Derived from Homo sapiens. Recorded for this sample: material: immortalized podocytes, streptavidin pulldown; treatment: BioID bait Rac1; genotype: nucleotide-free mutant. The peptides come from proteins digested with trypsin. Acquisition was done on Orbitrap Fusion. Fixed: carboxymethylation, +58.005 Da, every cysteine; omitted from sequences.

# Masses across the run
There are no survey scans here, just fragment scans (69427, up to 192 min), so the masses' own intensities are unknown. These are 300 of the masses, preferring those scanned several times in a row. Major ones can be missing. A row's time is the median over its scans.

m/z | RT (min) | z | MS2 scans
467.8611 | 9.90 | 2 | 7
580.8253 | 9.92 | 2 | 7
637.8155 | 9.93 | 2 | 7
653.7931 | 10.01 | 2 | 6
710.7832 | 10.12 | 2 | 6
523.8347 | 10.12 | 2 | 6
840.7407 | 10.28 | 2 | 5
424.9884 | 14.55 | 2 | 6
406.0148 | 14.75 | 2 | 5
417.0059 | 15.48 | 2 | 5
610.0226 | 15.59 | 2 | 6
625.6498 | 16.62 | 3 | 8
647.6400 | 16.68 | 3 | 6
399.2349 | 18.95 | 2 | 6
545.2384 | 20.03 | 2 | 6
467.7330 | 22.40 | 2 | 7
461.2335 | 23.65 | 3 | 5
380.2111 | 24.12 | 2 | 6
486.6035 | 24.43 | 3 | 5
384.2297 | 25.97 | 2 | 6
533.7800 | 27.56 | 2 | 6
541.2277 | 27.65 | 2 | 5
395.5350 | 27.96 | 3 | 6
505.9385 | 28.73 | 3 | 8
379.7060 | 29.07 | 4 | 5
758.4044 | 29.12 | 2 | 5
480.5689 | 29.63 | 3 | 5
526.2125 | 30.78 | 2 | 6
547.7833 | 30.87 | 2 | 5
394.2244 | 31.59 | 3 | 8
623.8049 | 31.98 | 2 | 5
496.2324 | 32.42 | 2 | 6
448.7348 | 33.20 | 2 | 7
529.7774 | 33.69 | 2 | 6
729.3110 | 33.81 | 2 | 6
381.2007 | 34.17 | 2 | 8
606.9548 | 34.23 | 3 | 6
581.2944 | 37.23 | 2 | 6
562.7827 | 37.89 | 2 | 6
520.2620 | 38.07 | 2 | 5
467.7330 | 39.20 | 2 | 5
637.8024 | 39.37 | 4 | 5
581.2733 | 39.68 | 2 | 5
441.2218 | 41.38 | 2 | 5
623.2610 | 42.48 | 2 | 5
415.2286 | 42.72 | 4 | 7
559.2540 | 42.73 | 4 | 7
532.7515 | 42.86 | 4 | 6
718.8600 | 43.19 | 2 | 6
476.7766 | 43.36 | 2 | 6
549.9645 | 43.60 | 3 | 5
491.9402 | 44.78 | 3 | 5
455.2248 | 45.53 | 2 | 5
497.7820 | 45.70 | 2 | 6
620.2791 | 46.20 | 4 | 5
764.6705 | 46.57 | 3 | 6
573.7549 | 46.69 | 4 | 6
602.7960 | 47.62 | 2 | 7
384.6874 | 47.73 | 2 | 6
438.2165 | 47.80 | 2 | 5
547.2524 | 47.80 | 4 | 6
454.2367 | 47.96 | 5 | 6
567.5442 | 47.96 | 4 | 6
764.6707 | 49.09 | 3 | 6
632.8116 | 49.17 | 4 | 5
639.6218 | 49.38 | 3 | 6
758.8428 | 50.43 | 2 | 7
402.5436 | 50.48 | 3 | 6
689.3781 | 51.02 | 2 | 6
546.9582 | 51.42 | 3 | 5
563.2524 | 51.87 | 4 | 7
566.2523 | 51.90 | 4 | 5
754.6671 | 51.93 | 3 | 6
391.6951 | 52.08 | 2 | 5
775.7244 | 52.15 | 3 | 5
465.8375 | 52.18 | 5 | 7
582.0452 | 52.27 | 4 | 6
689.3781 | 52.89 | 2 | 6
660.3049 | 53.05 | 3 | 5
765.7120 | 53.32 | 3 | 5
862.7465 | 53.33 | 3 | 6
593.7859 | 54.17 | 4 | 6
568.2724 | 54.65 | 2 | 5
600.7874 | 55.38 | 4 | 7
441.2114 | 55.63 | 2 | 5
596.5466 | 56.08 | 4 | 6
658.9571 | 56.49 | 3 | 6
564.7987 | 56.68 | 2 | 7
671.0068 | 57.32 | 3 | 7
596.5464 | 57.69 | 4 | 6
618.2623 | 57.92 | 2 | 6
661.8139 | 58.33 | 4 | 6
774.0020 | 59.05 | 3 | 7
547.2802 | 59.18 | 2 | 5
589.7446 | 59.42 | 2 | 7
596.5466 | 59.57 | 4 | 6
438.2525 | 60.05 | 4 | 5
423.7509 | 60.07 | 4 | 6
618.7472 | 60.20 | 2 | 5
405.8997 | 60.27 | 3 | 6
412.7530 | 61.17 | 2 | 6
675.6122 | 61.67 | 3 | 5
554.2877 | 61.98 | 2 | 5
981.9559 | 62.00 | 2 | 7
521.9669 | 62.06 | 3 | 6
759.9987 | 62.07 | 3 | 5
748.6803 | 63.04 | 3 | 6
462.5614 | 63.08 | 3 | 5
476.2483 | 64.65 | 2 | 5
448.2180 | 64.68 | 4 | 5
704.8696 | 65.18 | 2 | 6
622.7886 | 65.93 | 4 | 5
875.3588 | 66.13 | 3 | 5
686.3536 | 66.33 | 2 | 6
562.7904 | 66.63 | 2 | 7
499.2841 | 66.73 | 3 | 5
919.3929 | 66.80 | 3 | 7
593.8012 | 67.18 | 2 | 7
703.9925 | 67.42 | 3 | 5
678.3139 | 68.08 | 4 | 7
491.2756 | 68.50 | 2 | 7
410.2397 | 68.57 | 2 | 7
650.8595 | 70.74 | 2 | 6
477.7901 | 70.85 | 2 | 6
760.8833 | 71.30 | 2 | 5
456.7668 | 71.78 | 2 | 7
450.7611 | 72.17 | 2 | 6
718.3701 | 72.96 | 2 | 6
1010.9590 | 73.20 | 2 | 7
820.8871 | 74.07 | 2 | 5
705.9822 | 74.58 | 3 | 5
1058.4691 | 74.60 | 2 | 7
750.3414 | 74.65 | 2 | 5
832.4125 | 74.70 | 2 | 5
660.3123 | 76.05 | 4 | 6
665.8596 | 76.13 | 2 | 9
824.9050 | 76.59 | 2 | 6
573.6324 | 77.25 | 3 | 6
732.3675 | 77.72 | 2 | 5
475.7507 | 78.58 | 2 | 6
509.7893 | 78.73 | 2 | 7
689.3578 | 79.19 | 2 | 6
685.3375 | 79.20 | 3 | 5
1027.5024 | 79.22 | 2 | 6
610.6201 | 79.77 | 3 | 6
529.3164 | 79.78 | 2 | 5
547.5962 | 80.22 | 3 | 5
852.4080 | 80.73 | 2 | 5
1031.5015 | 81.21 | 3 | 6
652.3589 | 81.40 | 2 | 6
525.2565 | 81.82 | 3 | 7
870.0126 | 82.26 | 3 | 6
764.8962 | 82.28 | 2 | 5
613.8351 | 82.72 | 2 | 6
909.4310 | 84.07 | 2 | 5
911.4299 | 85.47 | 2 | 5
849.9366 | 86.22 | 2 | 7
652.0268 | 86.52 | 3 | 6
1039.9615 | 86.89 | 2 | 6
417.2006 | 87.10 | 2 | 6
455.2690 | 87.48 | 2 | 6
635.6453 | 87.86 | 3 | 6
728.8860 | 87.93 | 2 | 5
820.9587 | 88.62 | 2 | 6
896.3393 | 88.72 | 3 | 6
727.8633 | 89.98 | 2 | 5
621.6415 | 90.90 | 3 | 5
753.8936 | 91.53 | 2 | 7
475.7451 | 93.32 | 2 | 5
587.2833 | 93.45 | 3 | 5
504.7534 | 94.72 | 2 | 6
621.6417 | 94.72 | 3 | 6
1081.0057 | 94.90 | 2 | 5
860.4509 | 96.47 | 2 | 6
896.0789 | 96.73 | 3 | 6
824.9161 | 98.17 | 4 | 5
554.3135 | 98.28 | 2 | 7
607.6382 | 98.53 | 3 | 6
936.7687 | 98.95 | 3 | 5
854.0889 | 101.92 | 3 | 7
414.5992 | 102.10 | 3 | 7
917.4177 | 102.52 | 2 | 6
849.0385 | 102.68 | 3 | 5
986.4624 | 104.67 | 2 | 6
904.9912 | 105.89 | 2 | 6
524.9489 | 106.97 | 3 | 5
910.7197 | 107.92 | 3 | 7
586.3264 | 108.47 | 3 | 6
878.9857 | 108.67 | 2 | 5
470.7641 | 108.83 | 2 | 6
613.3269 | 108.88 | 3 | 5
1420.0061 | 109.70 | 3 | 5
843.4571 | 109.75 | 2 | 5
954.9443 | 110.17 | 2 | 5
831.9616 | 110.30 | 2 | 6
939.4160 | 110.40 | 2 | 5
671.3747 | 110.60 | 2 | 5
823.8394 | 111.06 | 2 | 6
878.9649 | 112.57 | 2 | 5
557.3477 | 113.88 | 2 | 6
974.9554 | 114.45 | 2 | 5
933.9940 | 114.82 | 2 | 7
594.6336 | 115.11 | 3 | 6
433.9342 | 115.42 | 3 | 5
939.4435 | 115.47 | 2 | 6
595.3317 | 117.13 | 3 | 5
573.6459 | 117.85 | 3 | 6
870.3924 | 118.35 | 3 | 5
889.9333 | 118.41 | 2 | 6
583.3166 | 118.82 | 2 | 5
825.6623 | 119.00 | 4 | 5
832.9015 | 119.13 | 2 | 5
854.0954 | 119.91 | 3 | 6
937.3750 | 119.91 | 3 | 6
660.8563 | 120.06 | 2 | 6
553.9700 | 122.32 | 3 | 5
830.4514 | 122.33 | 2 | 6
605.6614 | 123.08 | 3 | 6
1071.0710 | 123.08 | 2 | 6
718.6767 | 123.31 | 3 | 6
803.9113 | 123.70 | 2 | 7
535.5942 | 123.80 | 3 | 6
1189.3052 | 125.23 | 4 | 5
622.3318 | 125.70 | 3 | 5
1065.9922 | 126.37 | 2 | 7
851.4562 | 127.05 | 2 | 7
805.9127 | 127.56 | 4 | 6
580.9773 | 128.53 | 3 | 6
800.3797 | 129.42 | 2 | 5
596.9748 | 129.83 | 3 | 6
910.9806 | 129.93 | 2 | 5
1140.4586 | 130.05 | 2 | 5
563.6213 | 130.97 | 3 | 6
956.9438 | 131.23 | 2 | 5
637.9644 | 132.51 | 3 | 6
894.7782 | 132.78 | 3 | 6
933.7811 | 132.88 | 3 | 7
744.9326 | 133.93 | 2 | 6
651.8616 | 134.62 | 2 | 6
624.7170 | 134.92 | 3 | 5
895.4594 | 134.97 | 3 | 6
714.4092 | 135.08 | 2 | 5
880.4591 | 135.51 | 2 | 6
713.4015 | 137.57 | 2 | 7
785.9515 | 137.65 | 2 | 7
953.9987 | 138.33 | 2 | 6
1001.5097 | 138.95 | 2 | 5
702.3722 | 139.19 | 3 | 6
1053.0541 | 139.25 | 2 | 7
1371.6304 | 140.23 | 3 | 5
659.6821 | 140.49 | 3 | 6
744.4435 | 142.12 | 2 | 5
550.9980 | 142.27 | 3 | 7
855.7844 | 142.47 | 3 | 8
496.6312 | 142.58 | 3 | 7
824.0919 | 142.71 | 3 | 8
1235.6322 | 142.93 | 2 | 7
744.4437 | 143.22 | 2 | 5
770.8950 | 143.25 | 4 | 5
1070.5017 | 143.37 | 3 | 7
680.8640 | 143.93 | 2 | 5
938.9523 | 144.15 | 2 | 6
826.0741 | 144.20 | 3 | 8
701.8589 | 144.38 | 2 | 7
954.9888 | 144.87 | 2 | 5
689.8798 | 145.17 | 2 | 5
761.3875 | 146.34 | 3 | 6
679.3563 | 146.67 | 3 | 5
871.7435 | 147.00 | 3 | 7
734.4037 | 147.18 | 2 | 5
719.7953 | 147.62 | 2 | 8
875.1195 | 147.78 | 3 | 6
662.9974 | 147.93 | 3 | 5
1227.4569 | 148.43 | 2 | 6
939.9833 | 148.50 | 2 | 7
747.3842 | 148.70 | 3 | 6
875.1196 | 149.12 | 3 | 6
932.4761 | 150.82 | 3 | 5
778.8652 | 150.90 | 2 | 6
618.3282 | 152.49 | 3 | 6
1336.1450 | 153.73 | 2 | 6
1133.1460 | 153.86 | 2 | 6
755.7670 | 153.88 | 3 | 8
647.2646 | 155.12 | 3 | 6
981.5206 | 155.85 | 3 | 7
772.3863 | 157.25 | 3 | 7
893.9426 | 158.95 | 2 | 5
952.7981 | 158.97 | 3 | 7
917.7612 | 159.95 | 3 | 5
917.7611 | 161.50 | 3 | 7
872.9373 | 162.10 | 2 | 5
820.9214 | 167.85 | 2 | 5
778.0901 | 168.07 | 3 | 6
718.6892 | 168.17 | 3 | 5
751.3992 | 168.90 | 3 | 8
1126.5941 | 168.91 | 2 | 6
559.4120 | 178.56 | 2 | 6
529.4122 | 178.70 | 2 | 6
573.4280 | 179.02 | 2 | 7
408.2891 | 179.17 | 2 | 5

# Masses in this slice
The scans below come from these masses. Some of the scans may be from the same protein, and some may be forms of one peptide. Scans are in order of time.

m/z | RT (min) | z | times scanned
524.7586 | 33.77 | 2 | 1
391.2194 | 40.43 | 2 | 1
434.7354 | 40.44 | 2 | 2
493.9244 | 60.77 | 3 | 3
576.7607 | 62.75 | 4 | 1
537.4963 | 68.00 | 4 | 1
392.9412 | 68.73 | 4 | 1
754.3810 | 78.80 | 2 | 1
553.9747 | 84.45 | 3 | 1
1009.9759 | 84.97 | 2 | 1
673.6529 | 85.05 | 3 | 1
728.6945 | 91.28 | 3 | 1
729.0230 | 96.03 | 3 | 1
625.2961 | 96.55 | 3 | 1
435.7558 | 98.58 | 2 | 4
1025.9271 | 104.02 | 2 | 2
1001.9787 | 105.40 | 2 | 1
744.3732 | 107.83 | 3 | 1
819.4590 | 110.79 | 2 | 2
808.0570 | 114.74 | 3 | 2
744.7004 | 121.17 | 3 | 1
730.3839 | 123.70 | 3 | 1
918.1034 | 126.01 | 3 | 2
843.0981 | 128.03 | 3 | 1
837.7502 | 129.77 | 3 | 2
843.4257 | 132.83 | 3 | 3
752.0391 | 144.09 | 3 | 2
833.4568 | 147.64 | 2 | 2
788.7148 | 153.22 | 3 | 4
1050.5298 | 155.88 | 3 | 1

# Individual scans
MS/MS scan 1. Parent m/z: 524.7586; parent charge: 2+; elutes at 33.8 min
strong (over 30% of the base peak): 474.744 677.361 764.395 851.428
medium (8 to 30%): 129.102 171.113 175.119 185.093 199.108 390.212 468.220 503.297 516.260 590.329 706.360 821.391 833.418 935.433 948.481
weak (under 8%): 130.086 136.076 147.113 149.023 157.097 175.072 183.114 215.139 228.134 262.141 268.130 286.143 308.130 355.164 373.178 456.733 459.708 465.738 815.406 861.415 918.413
Putative peptide: INDIRECK 90%
Source protein: Nck-associated protein 1 (NCKAP1, Q9Y2A7)
Peaks accounted for: y1-H2O 129.10 | y1-NH3 130.09 | y1 147.11 | b2 228.13 | y2 308.13 | y7-NH3++ 459.71 | y7++ 468.22 | y5 706.36 | y6 821.39 | y7-NH3 918.41 | y7 935.43
Looks chimeric with: TPSSSSLSQR/2 at m/z 525.26, with y1 175.12 | b2 199.11 | b3 286.14 | y3 390.21 | y4 503.30 | y5 590.33 | y6 677.36 | y7 764.40 | y8 851.43 | y9 948.48

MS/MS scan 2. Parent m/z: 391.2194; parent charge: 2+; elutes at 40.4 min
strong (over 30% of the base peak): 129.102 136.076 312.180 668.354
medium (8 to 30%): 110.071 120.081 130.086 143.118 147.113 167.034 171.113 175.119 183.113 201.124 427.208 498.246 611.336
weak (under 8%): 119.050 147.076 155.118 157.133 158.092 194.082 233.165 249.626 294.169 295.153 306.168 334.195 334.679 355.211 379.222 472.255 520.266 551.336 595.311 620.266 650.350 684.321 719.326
Putative peptide: LGLADHR 99%
Source protein: Nck-associated protein 1 (NCKAP1, Q9Y2A7)
Peaks accounted for: imm. H 110.07 | a2 143.12 | y1-NH3 158.09 | b2 171.11 | y1 175.12 | y4++ 249.63 | y2-H2O 294.17 | y2-NH3 295.15 | y5++ 306.17 | y2 312.18 | y6++ 334.68 | y3 427.21 | y4 498.25 | y5 611.34 | y6-H2O 650.35 | y6 668.35

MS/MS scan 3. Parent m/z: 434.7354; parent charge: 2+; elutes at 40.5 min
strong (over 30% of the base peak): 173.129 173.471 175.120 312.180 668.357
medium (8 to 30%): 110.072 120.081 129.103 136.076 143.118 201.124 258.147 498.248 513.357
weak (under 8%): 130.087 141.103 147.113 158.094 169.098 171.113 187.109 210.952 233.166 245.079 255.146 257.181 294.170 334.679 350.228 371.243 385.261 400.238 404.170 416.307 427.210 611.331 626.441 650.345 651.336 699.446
Against scan 2, this peptide measures about 87.03 Da heavier. Recurring here: that scan's y1, y2, y3, y4, y5, y6 and y6++. Shifted by that mass: scan 2's b2 to 258.15 (b3 here).
Putative peptide: SLGLADHR 99%
Source protein: Nck-associated protein 1 (NCKAP1, Q9Y2A7)
Peaks accounted for: imm. H 110.07 | internal LG-CO 143.12 | y1-NH3 158.09 | internal LG 171.11 | a2 173.13 | y1 175.12 | b2 201.12 | b3 258.15 | y2-H2O 294.17 | y2 312.18 | y6++ 334.68 | y3 427.21 | y4 498.25 | y5 611.33 | y6-H2O 650.35 | y6-NH3 651.34 | y6 668.36

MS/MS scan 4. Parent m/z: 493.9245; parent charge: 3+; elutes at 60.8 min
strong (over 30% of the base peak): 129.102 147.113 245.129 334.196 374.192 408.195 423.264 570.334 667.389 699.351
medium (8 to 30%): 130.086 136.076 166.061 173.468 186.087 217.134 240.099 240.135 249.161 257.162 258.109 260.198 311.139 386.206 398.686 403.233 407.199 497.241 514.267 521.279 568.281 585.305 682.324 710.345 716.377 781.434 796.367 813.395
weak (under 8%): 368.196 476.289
Putative peptide: KQEQANNPFYIK 99%
Source protein: AP-3 complex subunit delta-1 (AP3D1, O14617)
Peaks accounted for: y1-H2O 129.10 | y1-NH3 130.09 | imm. Y 136.08 | y1 147.11 | internal AN 186.09 | internal PF-CO 217.13 | internal QE-H2O 240.10 | b2-NH3 240.14 | internal PF 245.13 | b2 257.16 | internal QE 258.11 | y2 260.20 | internal FY 311.14 | y5++ 334.20 | b3-H2O 368.20 | b3 386.21 | b7-NH3++ 398.69 | b7++ 407.20 | internal PFY 408.20 | y3 423.26 | b4-NH3 497.24 | b4 514.27 | internal PFYI 521.28 | b5-NH3 568.28 | y4 570.33 | b5 585.31 | y5 667.39 | b6-NH3 682.32 | b6 699.35 | y6 781.43 | b7-NH3 796.37 | b7 813.40

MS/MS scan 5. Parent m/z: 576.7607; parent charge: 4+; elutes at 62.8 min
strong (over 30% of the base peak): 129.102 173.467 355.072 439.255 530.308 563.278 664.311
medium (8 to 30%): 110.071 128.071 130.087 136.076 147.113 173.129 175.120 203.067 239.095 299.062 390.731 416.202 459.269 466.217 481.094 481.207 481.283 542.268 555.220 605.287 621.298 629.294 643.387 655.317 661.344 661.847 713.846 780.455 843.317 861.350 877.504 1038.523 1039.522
Putative peptide: QM[Oxidation]EKDETVSDCSPHIANIGR 90%
Source protein: F-actin-capping protein subunit beta (CAPZB, P47756)
Peaks accounted for: imm. H 110.07 | y1 175.12 | internal SD 203.07 | y7++ 390.73 | y8++ 439.26 | y4 459.27 | y5 530.31 | y10++ 563.28 | y6 643.39 | y12++ 664.31 | y13++ 713.85 | y7 780.46 | y8 877.50

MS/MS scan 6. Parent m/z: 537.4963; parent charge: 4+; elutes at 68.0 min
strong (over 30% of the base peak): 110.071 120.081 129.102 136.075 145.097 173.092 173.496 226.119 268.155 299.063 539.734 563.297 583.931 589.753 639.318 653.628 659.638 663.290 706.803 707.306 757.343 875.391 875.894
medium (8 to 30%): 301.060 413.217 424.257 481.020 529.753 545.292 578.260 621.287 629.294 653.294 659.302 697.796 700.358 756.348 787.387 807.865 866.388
Putative peptide: ATPQHTVSFTCESHGFSPR 99%
Source protein: Tyrosine-protein phosphatase non-receptor type substrate 1 (SIRPA, P78324) (or a close relative)
Peaks accounted for: imm. H 110.07 | imm. F 120.08 | a2 145.10 | b2 173.09 | internal PQ 226.12 | y5-H2O 545.29 | y5 563.30 | y15+++ 583.93 | y10++ 589.75 | y11++ 663.29 | y12-H2O++ 697.80 | y6 700.36 | y12++ 706.80 | y7 787.39 | y15-H2O++ 866.39 | y15++ 875.39 | y15++ iso1 875.89

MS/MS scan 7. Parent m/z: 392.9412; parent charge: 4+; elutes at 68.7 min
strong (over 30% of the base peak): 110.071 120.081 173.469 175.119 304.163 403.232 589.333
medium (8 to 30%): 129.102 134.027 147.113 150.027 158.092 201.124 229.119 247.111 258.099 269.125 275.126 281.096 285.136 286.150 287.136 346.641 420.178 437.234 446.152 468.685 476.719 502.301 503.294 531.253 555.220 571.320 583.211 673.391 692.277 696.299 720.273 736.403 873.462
Putative peptide: ICFHHHFSVVER 99%
Source protein: AP-3 complex subunit delta-1 (AP3D1, O14617)
Peaks accounted for: imm. H 110.07 | imm. F 120.08 | y1-NH3 158.09 | y1 175.12 | internal VE-CO 201.12 | internal VE 229.12 | a2 247.11 | internal HH 275.13 | internal FH 285.14 | y2-H2O 286.15 | y2-NH3 287.14 | y2 304.16 | y3 403.23 | y7++ 437.23 | internal CFH 446.15 | y4 502.30 | y5-H2O 571.32 | internal CFHH 583.21 | y5 589.33 | b5 696.30 | y6 736.40 | y7 873.46

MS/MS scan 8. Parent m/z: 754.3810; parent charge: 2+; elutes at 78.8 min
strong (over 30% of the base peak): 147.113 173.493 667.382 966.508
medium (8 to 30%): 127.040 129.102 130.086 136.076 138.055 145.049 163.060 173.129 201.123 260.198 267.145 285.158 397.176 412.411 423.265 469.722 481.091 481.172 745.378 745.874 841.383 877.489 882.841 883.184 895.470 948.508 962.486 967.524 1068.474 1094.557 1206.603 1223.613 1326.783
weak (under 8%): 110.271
Against scan 4, this peptide measures about 28.00 Da heavier. Shared peaks include that scan's y1, y2, y3 and y5. Shifted by that mass: that scan's b2 to 285.16, b7 to 841.38.
Putative peptide: [Formyl]-KQEQANNPFYIK 85%
Source protein: AP-3 complex subunit delta-1 (AP3D1, O14617)
Peaks accounted for: a1 129.10 | y1-NH3 130.09 | imm. Y 136.08 | y1 147.11 | y2 260.20 | b2-H2O 267.15 | b2 285.16 | b3-NH3 397.18 | y3 423.27 | b8++ 469.72 | y5 667.38 | parent-H2O++ 745.38 | parent-NH3++ 745.87 | b7 841.38 | y7 895.47 | y8 966.51 | b9-NH3 1068.47 | y9 1094.56 | y10 1223.61

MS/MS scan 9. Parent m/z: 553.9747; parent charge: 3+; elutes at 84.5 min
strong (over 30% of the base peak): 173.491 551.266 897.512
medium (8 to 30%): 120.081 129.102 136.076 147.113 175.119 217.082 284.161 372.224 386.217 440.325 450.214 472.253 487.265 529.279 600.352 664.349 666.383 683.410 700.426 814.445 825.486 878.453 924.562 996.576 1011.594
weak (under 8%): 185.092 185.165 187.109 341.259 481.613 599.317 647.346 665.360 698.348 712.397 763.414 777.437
Putative peptide: KLVVENVDVLTQM[Oxidation]R 99%
Source protein: Nck-associated protein 1 (NCKAP1, Q9Y2A7)
Peaks accounted for: y1 175.12 | b3 341.26 | y3-CH4SO 386.22 | b4 440.33 | y3 450.21 | y4-CH4SO 487.27 | y4 551.27 | y5-CH4SO 600.35 | y5 664.35 | b6-NH3 666.38 | b6 683.41 | y6 763.41 | y7-CH4SO 814.45 | y7 878.45 | b8 897.51 | b9 996.58

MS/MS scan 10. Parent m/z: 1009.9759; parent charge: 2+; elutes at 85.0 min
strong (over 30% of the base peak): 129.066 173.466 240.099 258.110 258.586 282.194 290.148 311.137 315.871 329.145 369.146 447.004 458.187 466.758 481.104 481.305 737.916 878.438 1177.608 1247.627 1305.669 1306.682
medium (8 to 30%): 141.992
Putative peptide: EQAGEAEGAQAVTQLM[Oxidation]VDR 90%
Source protein: AP-3 complex subunit delta-1 (AP3D1, O14617)
Peaks accounted for: b2-H2O 240.10 | b2 258.11 | y2 290.15 | b3-H2O 311.14 | b3 329.15 | b4-NH3 369.15 | y7 878.44 | y11 1247.63

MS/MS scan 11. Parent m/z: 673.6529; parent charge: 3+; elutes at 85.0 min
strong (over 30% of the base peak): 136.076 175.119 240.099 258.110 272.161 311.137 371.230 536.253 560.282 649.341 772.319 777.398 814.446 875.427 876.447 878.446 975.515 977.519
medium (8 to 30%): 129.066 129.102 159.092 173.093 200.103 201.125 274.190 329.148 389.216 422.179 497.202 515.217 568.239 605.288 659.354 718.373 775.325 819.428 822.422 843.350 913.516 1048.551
Same neutral mass as scan 10, at another charge and at about the same time. Recurring here: scan 10's b2, b3 and y7.
Putative peptide: EQAGEAEGAQAVTQLM[Oxidation]VDR 99%
Source protein: AP-3 complex subunit delta-1 (AP3D1, O14617)
Peaks accounted for: internal AG 129.07 | y1 175.12 | internal QA 200.10 | internal VT 201.13 | b2-H2O 240.10 | b2 258.11 | internal AVT 272.16 | b3-H2O 311.14 | b3 329.15 | y3 389.22 | b5-H2O 497.20 | b5 515.22 | y4 536.25 | b6-H2O 568.24 | y5 649.34 | b8 772.32 | y6 777.40 | y7-CH4SO 814.45 | b9 843.35 | y7 878.45 | y8-CH4SO 913.52 | y8 977.52 | y9 1048.55

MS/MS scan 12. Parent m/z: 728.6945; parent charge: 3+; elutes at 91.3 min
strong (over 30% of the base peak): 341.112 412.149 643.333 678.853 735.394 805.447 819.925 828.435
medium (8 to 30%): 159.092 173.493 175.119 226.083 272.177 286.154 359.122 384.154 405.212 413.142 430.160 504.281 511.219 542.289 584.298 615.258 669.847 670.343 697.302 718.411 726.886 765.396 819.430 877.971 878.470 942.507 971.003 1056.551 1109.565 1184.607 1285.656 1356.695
Putative peptide: ENDAVWLATQNHSTLVTER 99%
Source protein: ARF GTPase-activating protein GIT1 (GIT1, Q9Y2X7)
Peaks accounted for: imm. W 159.09 | y1 175.12 | b2-H2O 226.08 | y2-H2O 286.15 | b3-H2O 341.11 | b3 359.12 | y3 405.21 | b4-H2O 412.15 | b4 430.16 | y4 504.28 | b5-H2O 511.22 | y10-NH3++ 584.30 | y11++ 643.33 | y12-H2O++ 669.85 | y12-NH3++ 670.34 | y12++ 678.85 | b6-H2O 697.30 | y6 718.41 | y13-NH3++ 726.89 | y13++ 735.39 | y7 805.45 | y14-H2O++ 819.43 | y14-NH3++ 819.93 | y14++ 828.44 | y15++ 877.97 | y15++ iso1 878.47 | y8 942.51 | y17++ 971.00 | y9 1056.55 | y10 1184.61 | y11 1285.66 | y12 1356.70

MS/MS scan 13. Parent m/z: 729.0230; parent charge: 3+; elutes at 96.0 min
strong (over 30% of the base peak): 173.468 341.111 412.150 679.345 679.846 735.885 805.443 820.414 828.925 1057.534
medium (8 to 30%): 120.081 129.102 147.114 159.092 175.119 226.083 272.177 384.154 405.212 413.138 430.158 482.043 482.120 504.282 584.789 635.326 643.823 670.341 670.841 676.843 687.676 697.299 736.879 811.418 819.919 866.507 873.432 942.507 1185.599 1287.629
Relative to scan 12, the neutral mass is about 0.99 Da heavier. The peaks in common include scan 12's b4, y1, y3, y4, y7 and y8. Moved by the same mass, divided by the ion's charge: that scan's y9 to 1057.53, y10 to 1185.60, y11++ to 643.82, y12++ to 679.35, y13++ to 735.89.
Putative peptide: ENDAVWLATQN[Deamidated]HSTLVTER 98%
Source protein: ARF GTPase-activating protein GIT1 (GIT1, Q9Y2X7)
Peaks accounted for: imm. W 159.09 | y1 175.12 | b2-H2O 226.08 | b3-H2O 341.11 | y3 405.21 | b4-H2O 412.15 | b4-NH3 413.14 | b4 430.16 | y4 504.28 | y10-NH3++ 584.79 | y11++ 643.82 | y12-H2O++ 670.34 | y12++ 679.35 | y12++ iso1 679.85 | b6-H2O 697.30 | y13++ 735.89 | y7 805.44 | y14-H2O++ 819.92 | y14-NH3++ 820.41 | y14++ 828.93 | y8 942.51 | y9 1057.53 | y10 1185.60

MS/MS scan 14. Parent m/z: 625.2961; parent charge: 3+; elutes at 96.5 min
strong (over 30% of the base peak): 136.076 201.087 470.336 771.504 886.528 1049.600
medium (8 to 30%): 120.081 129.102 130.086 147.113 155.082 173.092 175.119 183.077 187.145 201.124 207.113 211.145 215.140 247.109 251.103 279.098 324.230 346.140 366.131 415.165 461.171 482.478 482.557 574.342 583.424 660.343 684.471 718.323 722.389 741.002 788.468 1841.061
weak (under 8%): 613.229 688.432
Putative peptide: unassigned

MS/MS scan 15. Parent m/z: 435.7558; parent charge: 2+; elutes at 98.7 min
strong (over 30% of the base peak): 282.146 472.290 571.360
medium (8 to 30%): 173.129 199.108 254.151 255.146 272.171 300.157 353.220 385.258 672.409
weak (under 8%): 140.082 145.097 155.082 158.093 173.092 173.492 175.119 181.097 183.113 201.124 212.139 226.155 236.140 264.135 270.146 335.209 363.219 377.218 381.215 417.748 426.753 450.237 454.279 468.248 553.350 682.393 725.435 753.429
Putative peptide: ELGVSPLR 35%; PTSTVLPR 15%
Fragments explained for the first candidate: y1-NH3 158.09 | y1 175.12 | b3-H2O 282.15 | b3 300.16 | b4-H2O 381.22 | y3 385.26 | parent-H2O++ 426.75 | y4-H2O 454.28 | b5-H2O 468.25 | y4 472.29 | y5-H2O 553.35 | y5 571.36

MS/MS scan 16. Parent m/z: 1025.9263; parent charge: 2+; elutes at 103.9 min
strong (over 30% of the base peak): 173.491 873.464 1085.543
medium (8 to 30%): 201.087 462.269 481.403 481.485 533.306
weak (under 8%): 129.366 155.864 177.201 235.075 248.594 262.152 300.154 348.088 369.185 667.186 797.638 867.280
Putative peptide: AEVCADCSAPDPGWASISR 90%
Source protein: ARF GTPase-activating protein GIT1 (GIT1, Q9Y2X7)
Peaks accounted for: b2 201.09 | y2 262.15 | b3 300.15 | internal CAD 348.09 | y4 462.27 | y5 533.31 | y8 873.46 | y10 1085.54

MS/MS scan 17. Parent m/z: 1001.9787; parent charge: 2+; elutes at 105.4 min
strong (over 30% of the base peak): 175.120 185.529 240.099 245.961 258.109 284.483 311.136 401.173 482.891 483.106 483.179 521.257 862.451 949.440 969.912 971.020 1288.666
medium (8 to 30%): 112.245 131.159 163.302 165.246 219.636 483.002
Relative to scan 11, this peptide measures about 15.99 Da lighter. Recurring here: scan 11's b2 and y1. Moved by the same mass: that scan's y7 to 862.45.
Putative peptide: EQAGEAEGAQAVTQLMVDR 60%
Source protein: AP-3 complex subunit delta-1 (AP3D1, O14617), if the peptide is right
Peaks accounted for: y1 175.12 | b2-H2O 240.10 | b2 258.11 | b3-H2O 311.14 | y7 862.45 | y12 1288.67

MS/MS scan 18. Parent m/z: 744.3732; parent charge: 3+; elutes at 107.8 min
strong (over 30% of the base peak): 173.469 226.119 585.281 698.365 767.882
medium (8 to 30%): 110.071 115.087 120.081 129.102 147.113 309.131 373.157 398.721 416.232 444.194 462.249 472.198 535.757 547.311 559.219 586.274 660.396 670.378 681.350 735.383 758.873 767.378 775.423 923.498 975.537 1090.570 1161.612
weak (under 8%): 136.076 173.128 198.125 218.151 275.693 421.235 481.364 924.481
Putative peptide: NGHYIIPQM[Oxidation]ADSLDLSELAK 99%
Source protein: ARF GTPase-activating protein GIT1 (GIT1, Q9Y2X7)
Peaks accounted for: imm. H 110.07 | y1-H2O 129.10 | imm. Y 136.08 | y1 147.11 | internal PQ-CO 198.13 | y2 218.15 | internal PQ 226.12 | b3 309.13 | internal PQM[Oxidation] 373.16 | internal PQM[Oxidation]A 444.19 | b8++ 462.25 | b4 472.20 | b9++ 535.76 | y5 547.31 | internal PQM[Oxidation]AD 559.22 | b5 585.28 | y6 660.40 | b6 698.37 | y14-CH4SO++ 735.38 | y14-NH3++ 758.87 | y14++ 767.38 | y14++ iso1 767.88 | y7 775.42 | y9 975.54 | y10 1090.57 | y11 1161.61

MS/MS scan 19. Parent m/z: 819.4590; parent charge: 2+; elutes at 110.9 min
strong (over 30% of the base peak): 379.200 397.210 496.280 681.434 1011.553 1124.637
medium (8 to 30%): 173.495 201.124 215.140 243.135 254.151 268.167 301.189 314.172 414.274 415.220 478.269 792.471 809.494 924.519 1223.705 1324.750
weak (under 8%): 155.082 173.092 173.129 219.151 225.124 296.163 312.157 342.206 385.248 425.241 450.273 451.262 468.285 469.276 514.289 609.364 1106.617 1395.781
Putative peptide: ELATVLSDQPGLLGPK 99%
Source protein: Nck-associated protein 1 (NCKAP1, Q9Y2A7)
Peaks accounted for: internal PG 155.08 | internal AT 173.09 | internal TV-CO 173.13 | internal TV 201.12 | a2 215.14 | b2-H2O 225.12 | b2 243.14 | internal PGL 268.17 | b3-H2O 296.16 | y3 301.19 | b3 314.17 | internal LATV 385.25 | b4-H2O 397.21 | y4 414.27 | b4 415.22 | b5-H2O 496.28 | b5 514.29 | b6-H2O 609.36 | y7 681.43 | y8-NH3 792.47 | y8 809.49 | y9 924.52 | y10 1011.55 | y11-H2O 1106.62 | y11 1124.64 | y12 1223.71 | y13 1324.75 | y14 1395.78

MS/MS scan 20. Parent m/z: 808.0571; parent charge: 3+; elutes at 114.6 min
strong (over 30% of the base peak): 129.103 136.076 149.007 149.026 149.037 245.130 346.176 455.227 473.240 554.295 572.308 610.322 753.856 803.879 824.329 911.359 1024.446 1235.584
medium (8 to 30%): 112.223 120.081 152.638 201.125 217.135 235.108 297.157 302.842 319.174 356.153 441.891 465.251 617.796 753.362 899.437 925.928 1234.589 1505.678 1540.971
Putative peptide: GVSASAVPFTPSSPLLSCSQEGSR 90%
Source protein: ARF GTPase-activating protein GIT1 (GIT1, Q9Y2X7)
Peaks accounted for: imm. F 120.08 | a2 129.10 | internal LS 201.13 | y2-NH3 245.13 | b4-H2O 297.16 | y3 319.17 | internal PFT 346.18 | b6-H2O 455.23 | b6 473.24 | b7-H2O 554.30 | b7 572.31 | y11++ 617.80 | y14++ 753.36 | y15++ 803.88 | y7 824.33 | y8 911.36 | y17++ 925.93 | y9 1024.45 | y11 1234.59 | y11 iso1 1235.58

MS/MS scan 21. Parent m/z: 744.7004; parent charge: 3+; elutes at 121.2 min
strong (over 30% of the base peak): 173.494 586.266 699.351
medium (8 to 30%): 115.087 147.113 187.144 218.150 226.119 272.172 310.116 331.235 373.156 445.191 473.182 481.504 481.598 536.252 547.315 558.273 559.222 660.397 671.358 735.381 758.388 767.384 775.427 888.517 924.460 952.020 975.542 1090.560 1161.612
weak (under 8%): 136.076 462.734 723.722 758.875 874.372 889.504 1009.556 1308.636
Relative to scan 18, this peptide measures about 0.98 Da heavier. The peaks in common include that scan's y2, y5, y6, y7, y9, y10, y11 and y14++. Shifted by that mass, divided by the ion's charge: that scan's b3 to 310.12, b4 to 473.18, b5 to 586.27, b6 to 699.35, b8++ to 462.73.
Putative peptide: N[Deamidated]GHYIIPQM[Oxidation]ADSLDLSELAK 95%
Source protein: ARF GTPase-activating protein GIT1 (GIT1, Q9Y2X7)
Peaks accounted for: imm. Y 136.08 | y1 147.11 | y2 218.15 | internal PQ 226.12 | b3 310.12 | y3 331.24 | internal PQM[Oxidation] 373.16 | b8++ 462.73 | b4 473.18 | b9++ 536.25 | y5 547.32 | a5 558.27 | internal PQM[Oxidation]AD 559.22 | b5 586.27 | y6 660.40 | a6 671.36 | b6 699.35 | y14-CH4SO++ 735.38 | y7-NH3 758.39 | y14-NH3++ 758.88 | y14++ 767.38 | y7 775.43 | y8 888.52 | b8 924.46 | y9 975.54 | y10 1090.56 | y11 1161.61 | y12 1308.64

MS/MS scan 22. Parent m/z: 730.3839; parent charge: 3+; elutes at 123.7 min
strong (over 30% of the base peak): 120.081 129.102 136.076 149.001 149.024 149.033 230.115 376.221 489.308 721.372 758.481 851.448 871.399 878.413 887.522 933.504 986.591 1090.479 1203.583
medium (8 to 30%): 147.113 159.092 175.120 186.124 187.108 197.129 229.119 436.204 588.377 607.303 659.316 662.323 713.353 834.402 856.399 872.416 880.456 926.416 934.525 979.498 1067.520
Putative peptide: KLGGTIDDCELVEGLVLTQK 90%
Source protein: T-complex protein 1 subunit delta (CCT4, P50991)
Peaks accounted for: y1-H2O 129.10 | y1 147.11 | y3 376.22 | y4 489.31 | y5 588.38 | y7 758.48 | y8 887.52 | y9 986.59 | b10 1090.48

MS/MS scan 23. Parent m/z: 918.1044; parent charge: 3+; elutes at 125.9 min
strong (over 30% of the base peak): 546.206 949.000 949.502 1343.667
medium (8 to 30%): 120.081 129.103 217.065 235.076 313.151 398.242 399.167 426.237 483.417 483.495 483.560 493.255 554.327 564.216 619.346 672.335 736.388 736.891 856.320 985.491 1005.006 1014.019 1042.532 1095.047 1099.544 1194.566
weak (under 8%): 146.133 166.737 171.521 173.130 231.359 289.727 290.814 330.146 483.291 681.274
Putative peptide: [Gln->pyro-Glu]-QAFSM[Oxidation]YEPGSALKPFGGPPGDELTTR 90%
Source protein: ARF GTPase-activating protein GIT1 (GIT1, Q9Y2X7)
Peaks accounted for: imm. F 120.08 | internal SM[Oxidation]-H2O 217.07 | internal SM[Oxidation] 235.08 | internal PGSA 313.15 | b3 330.15 | b4-H2O 399.17 | internal PGSAL 426.24 | y9++ 493.26 | b5-H2O 546.21 | b5 564.22 | y5 619.35 | y13++ 672.34 | y14++ 736.39 | y14++ iso1 736.89 | b7 856.32 | y19++ 949.00 | y19++ iso1 949.50 | y9 985.49 | y20-NH3++ 1005.01 | y10 1042.53 | y21++ 1095.05 | y11 1099.54 | y13 1343.67

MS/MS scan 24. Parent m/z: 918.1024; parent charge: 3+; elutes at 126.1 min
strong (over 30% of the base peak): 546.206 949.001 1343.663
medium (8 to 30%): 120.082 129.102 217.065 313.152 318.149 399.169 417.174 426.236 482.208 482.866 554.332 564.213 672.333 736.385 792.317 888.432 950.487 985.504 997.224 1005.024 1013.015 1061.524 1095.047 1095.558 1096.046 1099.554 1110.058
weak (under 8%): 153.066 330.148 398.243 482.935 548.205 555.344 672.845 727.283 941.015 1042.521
Same precursor as scan 23 and at about the same time. Shared peaks include that scan's y9, y10, y11, y13, y13++, y14++, y19++ and y21++.
Putative peptide: [Gln->pyro-Glu]-QAFSM[Oxidation]YEPGSALKPFGGPPGDELTTR 90%
Source protein: ARF GTPase-activating protein GIT1 (GIT1, Q9Y2X7)
Peaks accounted for: imm. F 120.08 | internal PGSA 313.15 | b3 330.15 | b4-H2O 399.17 | b4 417.17 | internal PGSAL 426.24 | b5-H2O 546.21 | internal PGSALK 554.33 | b5 564.21 | y13++ 672.33 | b6 727.28 | y14++ 736.39 | y8 888.43 | y19++ 949.00 | y9 985.50 | y10 1042.52 | y21++ 1095.05 | y11 1099.55 | y13 1343.66

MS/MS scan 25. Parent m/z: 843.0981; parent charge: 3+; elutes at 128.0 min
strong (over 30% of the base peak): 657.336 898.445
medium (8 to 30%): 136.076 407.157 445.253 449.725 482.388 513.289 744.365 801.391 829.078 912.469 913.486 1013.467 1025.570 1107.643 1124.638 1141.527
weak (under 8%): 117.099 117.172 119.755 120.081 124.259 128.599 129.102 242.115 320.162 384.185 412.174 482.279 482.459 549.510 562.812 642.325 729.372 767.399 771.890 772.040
Putative peptide: AGQTLQAELLVVYGADPGSPDVNGR 90%
Source protein: ARF GTPase-activating protein GIT1 (GIT1, Q9Y2X7)
Peaks accounted for: imm. Y 136.08 | internal PGS 242.12 | y6-H2O++ 320.16 | internal YGAD 407.16 | y4 445.25 | y9++ 449.73 | y6 657.34 | y7 744.37 | y8 801.39 | y9 898.45 | y10 1013.47 | b10 1025.57 | b11 1124.64 | y12 1141.53

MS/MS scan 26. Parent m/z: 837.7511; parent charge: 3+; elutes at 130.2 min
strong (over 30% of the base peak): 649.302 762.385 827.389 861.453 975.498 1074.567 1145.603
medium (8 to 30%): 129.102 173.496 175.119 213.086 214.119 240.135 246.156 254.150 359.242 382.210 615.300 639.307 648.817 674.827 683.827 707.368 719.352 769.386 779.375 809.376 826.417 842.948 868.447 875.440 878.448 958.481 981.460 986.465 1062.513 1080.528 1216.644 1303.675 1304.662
Putative peptide: EKLEDPDPGVQSAAVNVICELAR 99%
Source protein: AP-3 complex subunit delta-1 (AP3D1, O14617)
Peaks accounted for: y1 175.12 | internal DP 213.09 | internal VN 214.12 | b2-H2O 240.14 | y2 246.16 | internal PGV 254.15 | y3 359.24 | internal PGVQ 382.21 | b5 615.30 | b12-H2O++ 639.31 | y5 649.30 | b13-H2O++ 674.83 | b13++ 683.83 | y13-H2O++ 707.37 | b14++ 719.35 | y6 762.39 | b7-H2O 809.38 | b7 827.39 | y16++ 842.95 | y7 861.45 | b17++ 875.44 | y8-NH3 958.48 | y8 975.50 | b9 981.46 | b10-H2O 1062.51 | y9 1074.57 | b10 1080.53 | y10 1145.60 | y11 1216.64 | y12 1303.68

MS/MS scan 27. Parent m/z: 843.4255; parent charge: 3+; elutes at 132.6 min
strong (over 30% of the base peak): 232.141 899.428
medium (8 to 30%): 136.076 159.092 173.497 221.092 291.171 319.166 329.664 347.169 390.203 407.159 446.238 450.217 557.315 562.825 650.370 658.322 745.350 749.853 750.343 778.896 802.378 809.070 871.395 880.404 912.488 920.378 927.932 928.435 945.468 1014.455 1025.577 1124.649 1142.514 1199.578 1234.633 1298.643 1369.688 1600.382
Against scan 25, the neutral mass is about 0.98 Da heavier. Shared peaks include that scan's b10 and b11. Moved by the same mass: scan 25's y4 to 446.24, y6 to 658.32, y7 to 745.35, y8 to 802.38, y9 to 899.43.
Putative peptide: AGQTLQAELLVVYGADPGSPDVN[Deamidated]GR 99%
Source protein: ARF GTPase-activating protein GIT1 (GIT1, Q9Y2X7)
Peaks accounted for: imm. Y 136.08 | internal YG 221.09 | y2 232.14 | y6++ 329.66 | y3 347.17 | internal YGAD 407.16 | y4 446.24 | y9++ 450.22 | y6 658.32 | y7 745.35 | y8 802.38 | y9 899.43 | b9 912.49 | y10 1014.46 | b10 1025.58 | b11 1124.65 | y12 1142.51

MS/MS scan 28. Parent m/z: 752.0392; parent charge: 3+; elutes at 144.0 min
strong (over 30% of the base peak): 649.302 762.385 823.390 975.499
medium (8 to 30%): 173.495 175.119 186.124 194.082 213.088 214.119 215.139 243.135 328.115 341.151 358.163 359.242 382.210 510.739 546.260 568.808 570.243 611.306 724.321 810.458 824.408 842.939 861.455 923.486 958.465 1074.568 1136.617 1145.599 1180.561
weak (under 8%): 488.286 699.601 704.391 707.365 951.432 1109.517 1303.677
Against scan 26, the neutral mass is about 257.14 Da lighter. Recurring here: that scan's y5, y6, y7, y8, y9, y10, y12 and y16++. Shifted by that mass: that scan's b5 to 358.16 (b3 here), b7 to 570.24 (b5 here), b9 to 724.32 (b7 here), b10 to 823.39 (b8 here).
Putative peptide: LEDPDPGVQSAAVNVICELAR 99%
Source protein: AP-3 complex subunit delta-1 (AP3D1, O14617)
Peaks accounted for: y1 175.12 | internal VN-CO 186.12 | internal DP 213.09 | internal VN 214.12 | a2 215.14 | b2 243.14 | internal DPD 328.12 | b3 358.16 | y3 359.24 | internal PGVQ 382.21 | y4 488.29 | b5 570.24 | y5 649.30 | y13-H2O++ 707.37 | b7 724.32 | y6 762.39 | b8 823.39 | y16++ 842.94 | y7 861.46 | y8-NH3 958.47 | y8 975.50 | y9 1074.57 | b11 1109.52 | y10 1145.60 | b12 1180.56 | y12 1303.68

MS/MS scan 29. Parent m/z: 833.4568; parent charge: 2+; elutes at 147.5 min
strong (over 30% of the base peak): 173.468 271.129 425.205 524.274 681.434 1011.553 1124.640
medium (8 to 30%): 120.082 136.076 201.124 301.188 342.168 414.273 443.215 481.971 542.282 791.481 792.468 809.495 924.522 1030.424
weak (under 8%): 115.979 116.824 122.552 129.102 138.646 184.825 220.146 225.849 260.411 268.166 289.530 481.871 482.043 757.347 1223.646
Relative to scan 19, the neutral mass is about 28.00 Da heavier. Shared peaks include that scan's y3, y4, y7, y8, y9, y10 and y11. Moved by the same mass: that scan's b2 to 271.13, b3 to 342.17, b4 to 443.22, b5 to 542.28.
Putative peptide: [Formyl]-ELATVLSDQPGLLGPK 90%
Source protein: Nck-associated protein 1 (NCKAP1, Q9Y2A7)
Peaks accounted for: y1-H2O 129.10 | internal TV 201.12 | internal PGL 268.17 | b2 271.13 | y3 301.19 | b3 342.17 | y4 414.27 | b4-H2O 425.21 | b4 443.22 | b5-H2O 524.27 | b5 542.28 | y7 681.43 | y8-NH3 792.47 | y8 809.50 | y9 924.52 | y10 1011.55 | y11 1124.64

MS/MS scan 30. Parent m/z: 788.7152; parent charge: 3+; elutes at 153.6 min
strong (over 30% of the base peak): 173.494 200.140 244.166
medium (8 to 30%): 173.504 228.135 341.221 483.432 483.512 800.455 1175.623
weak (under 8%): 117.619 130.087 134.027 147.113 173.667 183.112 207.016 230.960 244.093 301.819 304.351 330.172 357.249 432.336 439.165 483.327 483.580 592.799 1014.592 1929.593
Putative peptide: NLITDICTEQCTLSDQLLPK 90%
Source protein: Nck-associated protein 1 (NCKAP1, Q9Y2A7)
Peaks accounted for: y1-NH3 130.09 | y1 147.11 | a2 200.14 | b2 228.14 | internal DQ 244.09 | y2 244.17 | b3 341.22 | y3 357.25 | y7 800.46 | y9 1014.59

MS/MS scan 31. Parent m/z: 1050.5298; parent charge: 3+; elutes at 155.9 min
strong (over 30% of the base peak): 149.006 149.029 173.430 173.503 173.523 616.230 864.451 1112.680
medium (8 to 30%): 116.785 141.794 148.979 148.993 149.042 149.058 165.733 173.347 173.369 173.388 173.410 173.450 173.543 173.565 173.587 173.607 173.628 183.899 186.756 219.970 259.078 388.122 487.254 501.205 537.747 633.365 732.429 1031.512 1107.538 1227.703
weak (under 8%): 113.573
Putative peptide: VAM[Oxidation]NVYELSSAAGLPCEIDPALVVALSSQK 60%
Source protein: Nck-associated protein 1 (NCKAP1, Q9Y2A7), if the peptide is right
Peaks accounted for: y6 633.37 | y7 732.43 | y16++ 864.45 | y11 1112.68 | y12 1227.70

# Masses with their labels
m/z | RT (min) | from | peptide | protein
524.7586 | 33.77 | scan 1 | INDIRECK | NCKAP1
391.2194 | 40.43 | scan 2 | LGLADHR | NCKAP1
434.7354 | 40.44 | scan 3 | SLGLADHR | NCKAP1
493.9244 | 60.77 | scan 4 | KQEQANNPFYIK | AP3D1
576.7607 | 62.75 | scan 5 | QM[Oxidation]EKDETVSDCSPHIANIGR | CAPZB
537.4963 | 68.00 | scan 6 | ATPQHTVSFTCESHGFSPR | SIRPA (or a close relative)
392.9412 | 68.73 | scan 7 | ICFHHHFSVVER | AP3D1
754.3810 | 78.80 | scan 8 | [Formyl]-KQEQANNPFYIK | AP3D1
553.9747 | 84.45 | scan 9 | KLVVENVDVLTQM[Oxidation]R | NCKAP1
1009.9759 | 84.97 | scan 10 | EQAGEAEGAQAVTQLM[Oxidation]VDR | AP3D1
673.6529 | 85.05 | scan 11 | EQAGEAEGAQAVTQLM[Oxidation]VDR | AP3D1
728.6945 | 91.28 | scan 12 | ENDAVWLATQNHSTLVTER | GIT1
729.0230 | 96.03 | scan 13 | ENDAVWLATQN[Deamidated]HSTLVTER | GIT1
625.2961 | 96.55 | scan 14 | not assigned | -
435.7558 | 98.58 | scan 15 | ELGVSPLR (only a guess) | -
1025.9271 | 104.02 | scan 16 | AEVCADCSAPDPGWASISR | GIT1
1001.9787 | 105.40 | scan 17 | EQAGEAEGAQAVTQLMVDR (uncertain) | AP3D1, if the peptide is right
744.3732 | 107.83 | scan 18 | NGHYIIPQM[Oxidation]ADSLDLSELAK | GIT1
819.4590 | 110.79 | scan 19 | ELATVLSDQPGLLGPK | NCKAP1
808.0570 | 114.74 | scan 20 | GVSASAVPFTPSSPLLSCSQEGSR | GIT1
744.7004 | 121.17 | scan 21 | N[Deamidated]GHYIIPQM[Oxidation]ADSLDLSELAK | GIT1
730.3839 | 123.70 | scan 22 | KLGGTIDDCELVEGLVLTQK | CCT4
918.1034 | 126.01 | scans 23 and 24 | [Gln->pyro-Glu]-QAFSM[Oxidation]YEPGSALKPFGGPPGDELTTR | GIT1
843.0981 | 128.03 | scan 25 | AGQTLQAELLVVYGADPGSPDVNGR | GIT1
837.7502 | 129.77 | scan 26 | EKLEDPDPGVQSAAVNVICELAR | AP3D1
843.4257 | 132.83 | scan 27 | AGQTLQAELLVVYGADPGSPDVN[Deamidated]GR | GIT1
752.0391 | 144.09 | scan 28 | LEDPDPGVQSAAVNVICELAR | AP3D1
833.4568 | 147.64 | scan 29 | [Formyl]-ELATVLSDQPGLLGPK | NCKAP1
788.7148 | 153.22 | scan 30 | NLITDICTEQCTLSDQLLPK | NCKAP1
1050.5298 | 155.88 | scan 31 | VAM[Oxidation]NVYELSSAAGLPCEIDPALVVALSSQK (uncertain) | NCKAP1, if the peptide is right

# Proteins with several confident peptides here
- Scans 1, 2, 3, 9, 19, 29 and 30: 6 peptides of Nck-associated protein 1 (NCKAP1, Q9Y2A7). These scans cover residues 321-328, 352-367, 503-510, 612-631 and 868-881 of its 1128 residues. Scan 31 may belong here too.
- Scans 4, 7, 8, 10, 11, 26 and 28: 5 peptides of AP-3 complex subunit delta-1 (AP3D1, O14617). These scans cover residues 190-212, 538-556, 673-684 and 1088-1099 of its 1153 residues. Scan 17 may belong here too.
- Scans 12, 13, 16, 18, 20, 21, 23, 24, 25 and 27: 6 peptides of ARF GTPase-activating protein GIT1 (GIT1, Q9Y2X7). These scans cover residues 8-26, 177-201, 243-262, 291-309, 505-530 and 559-582 of its 761 residues.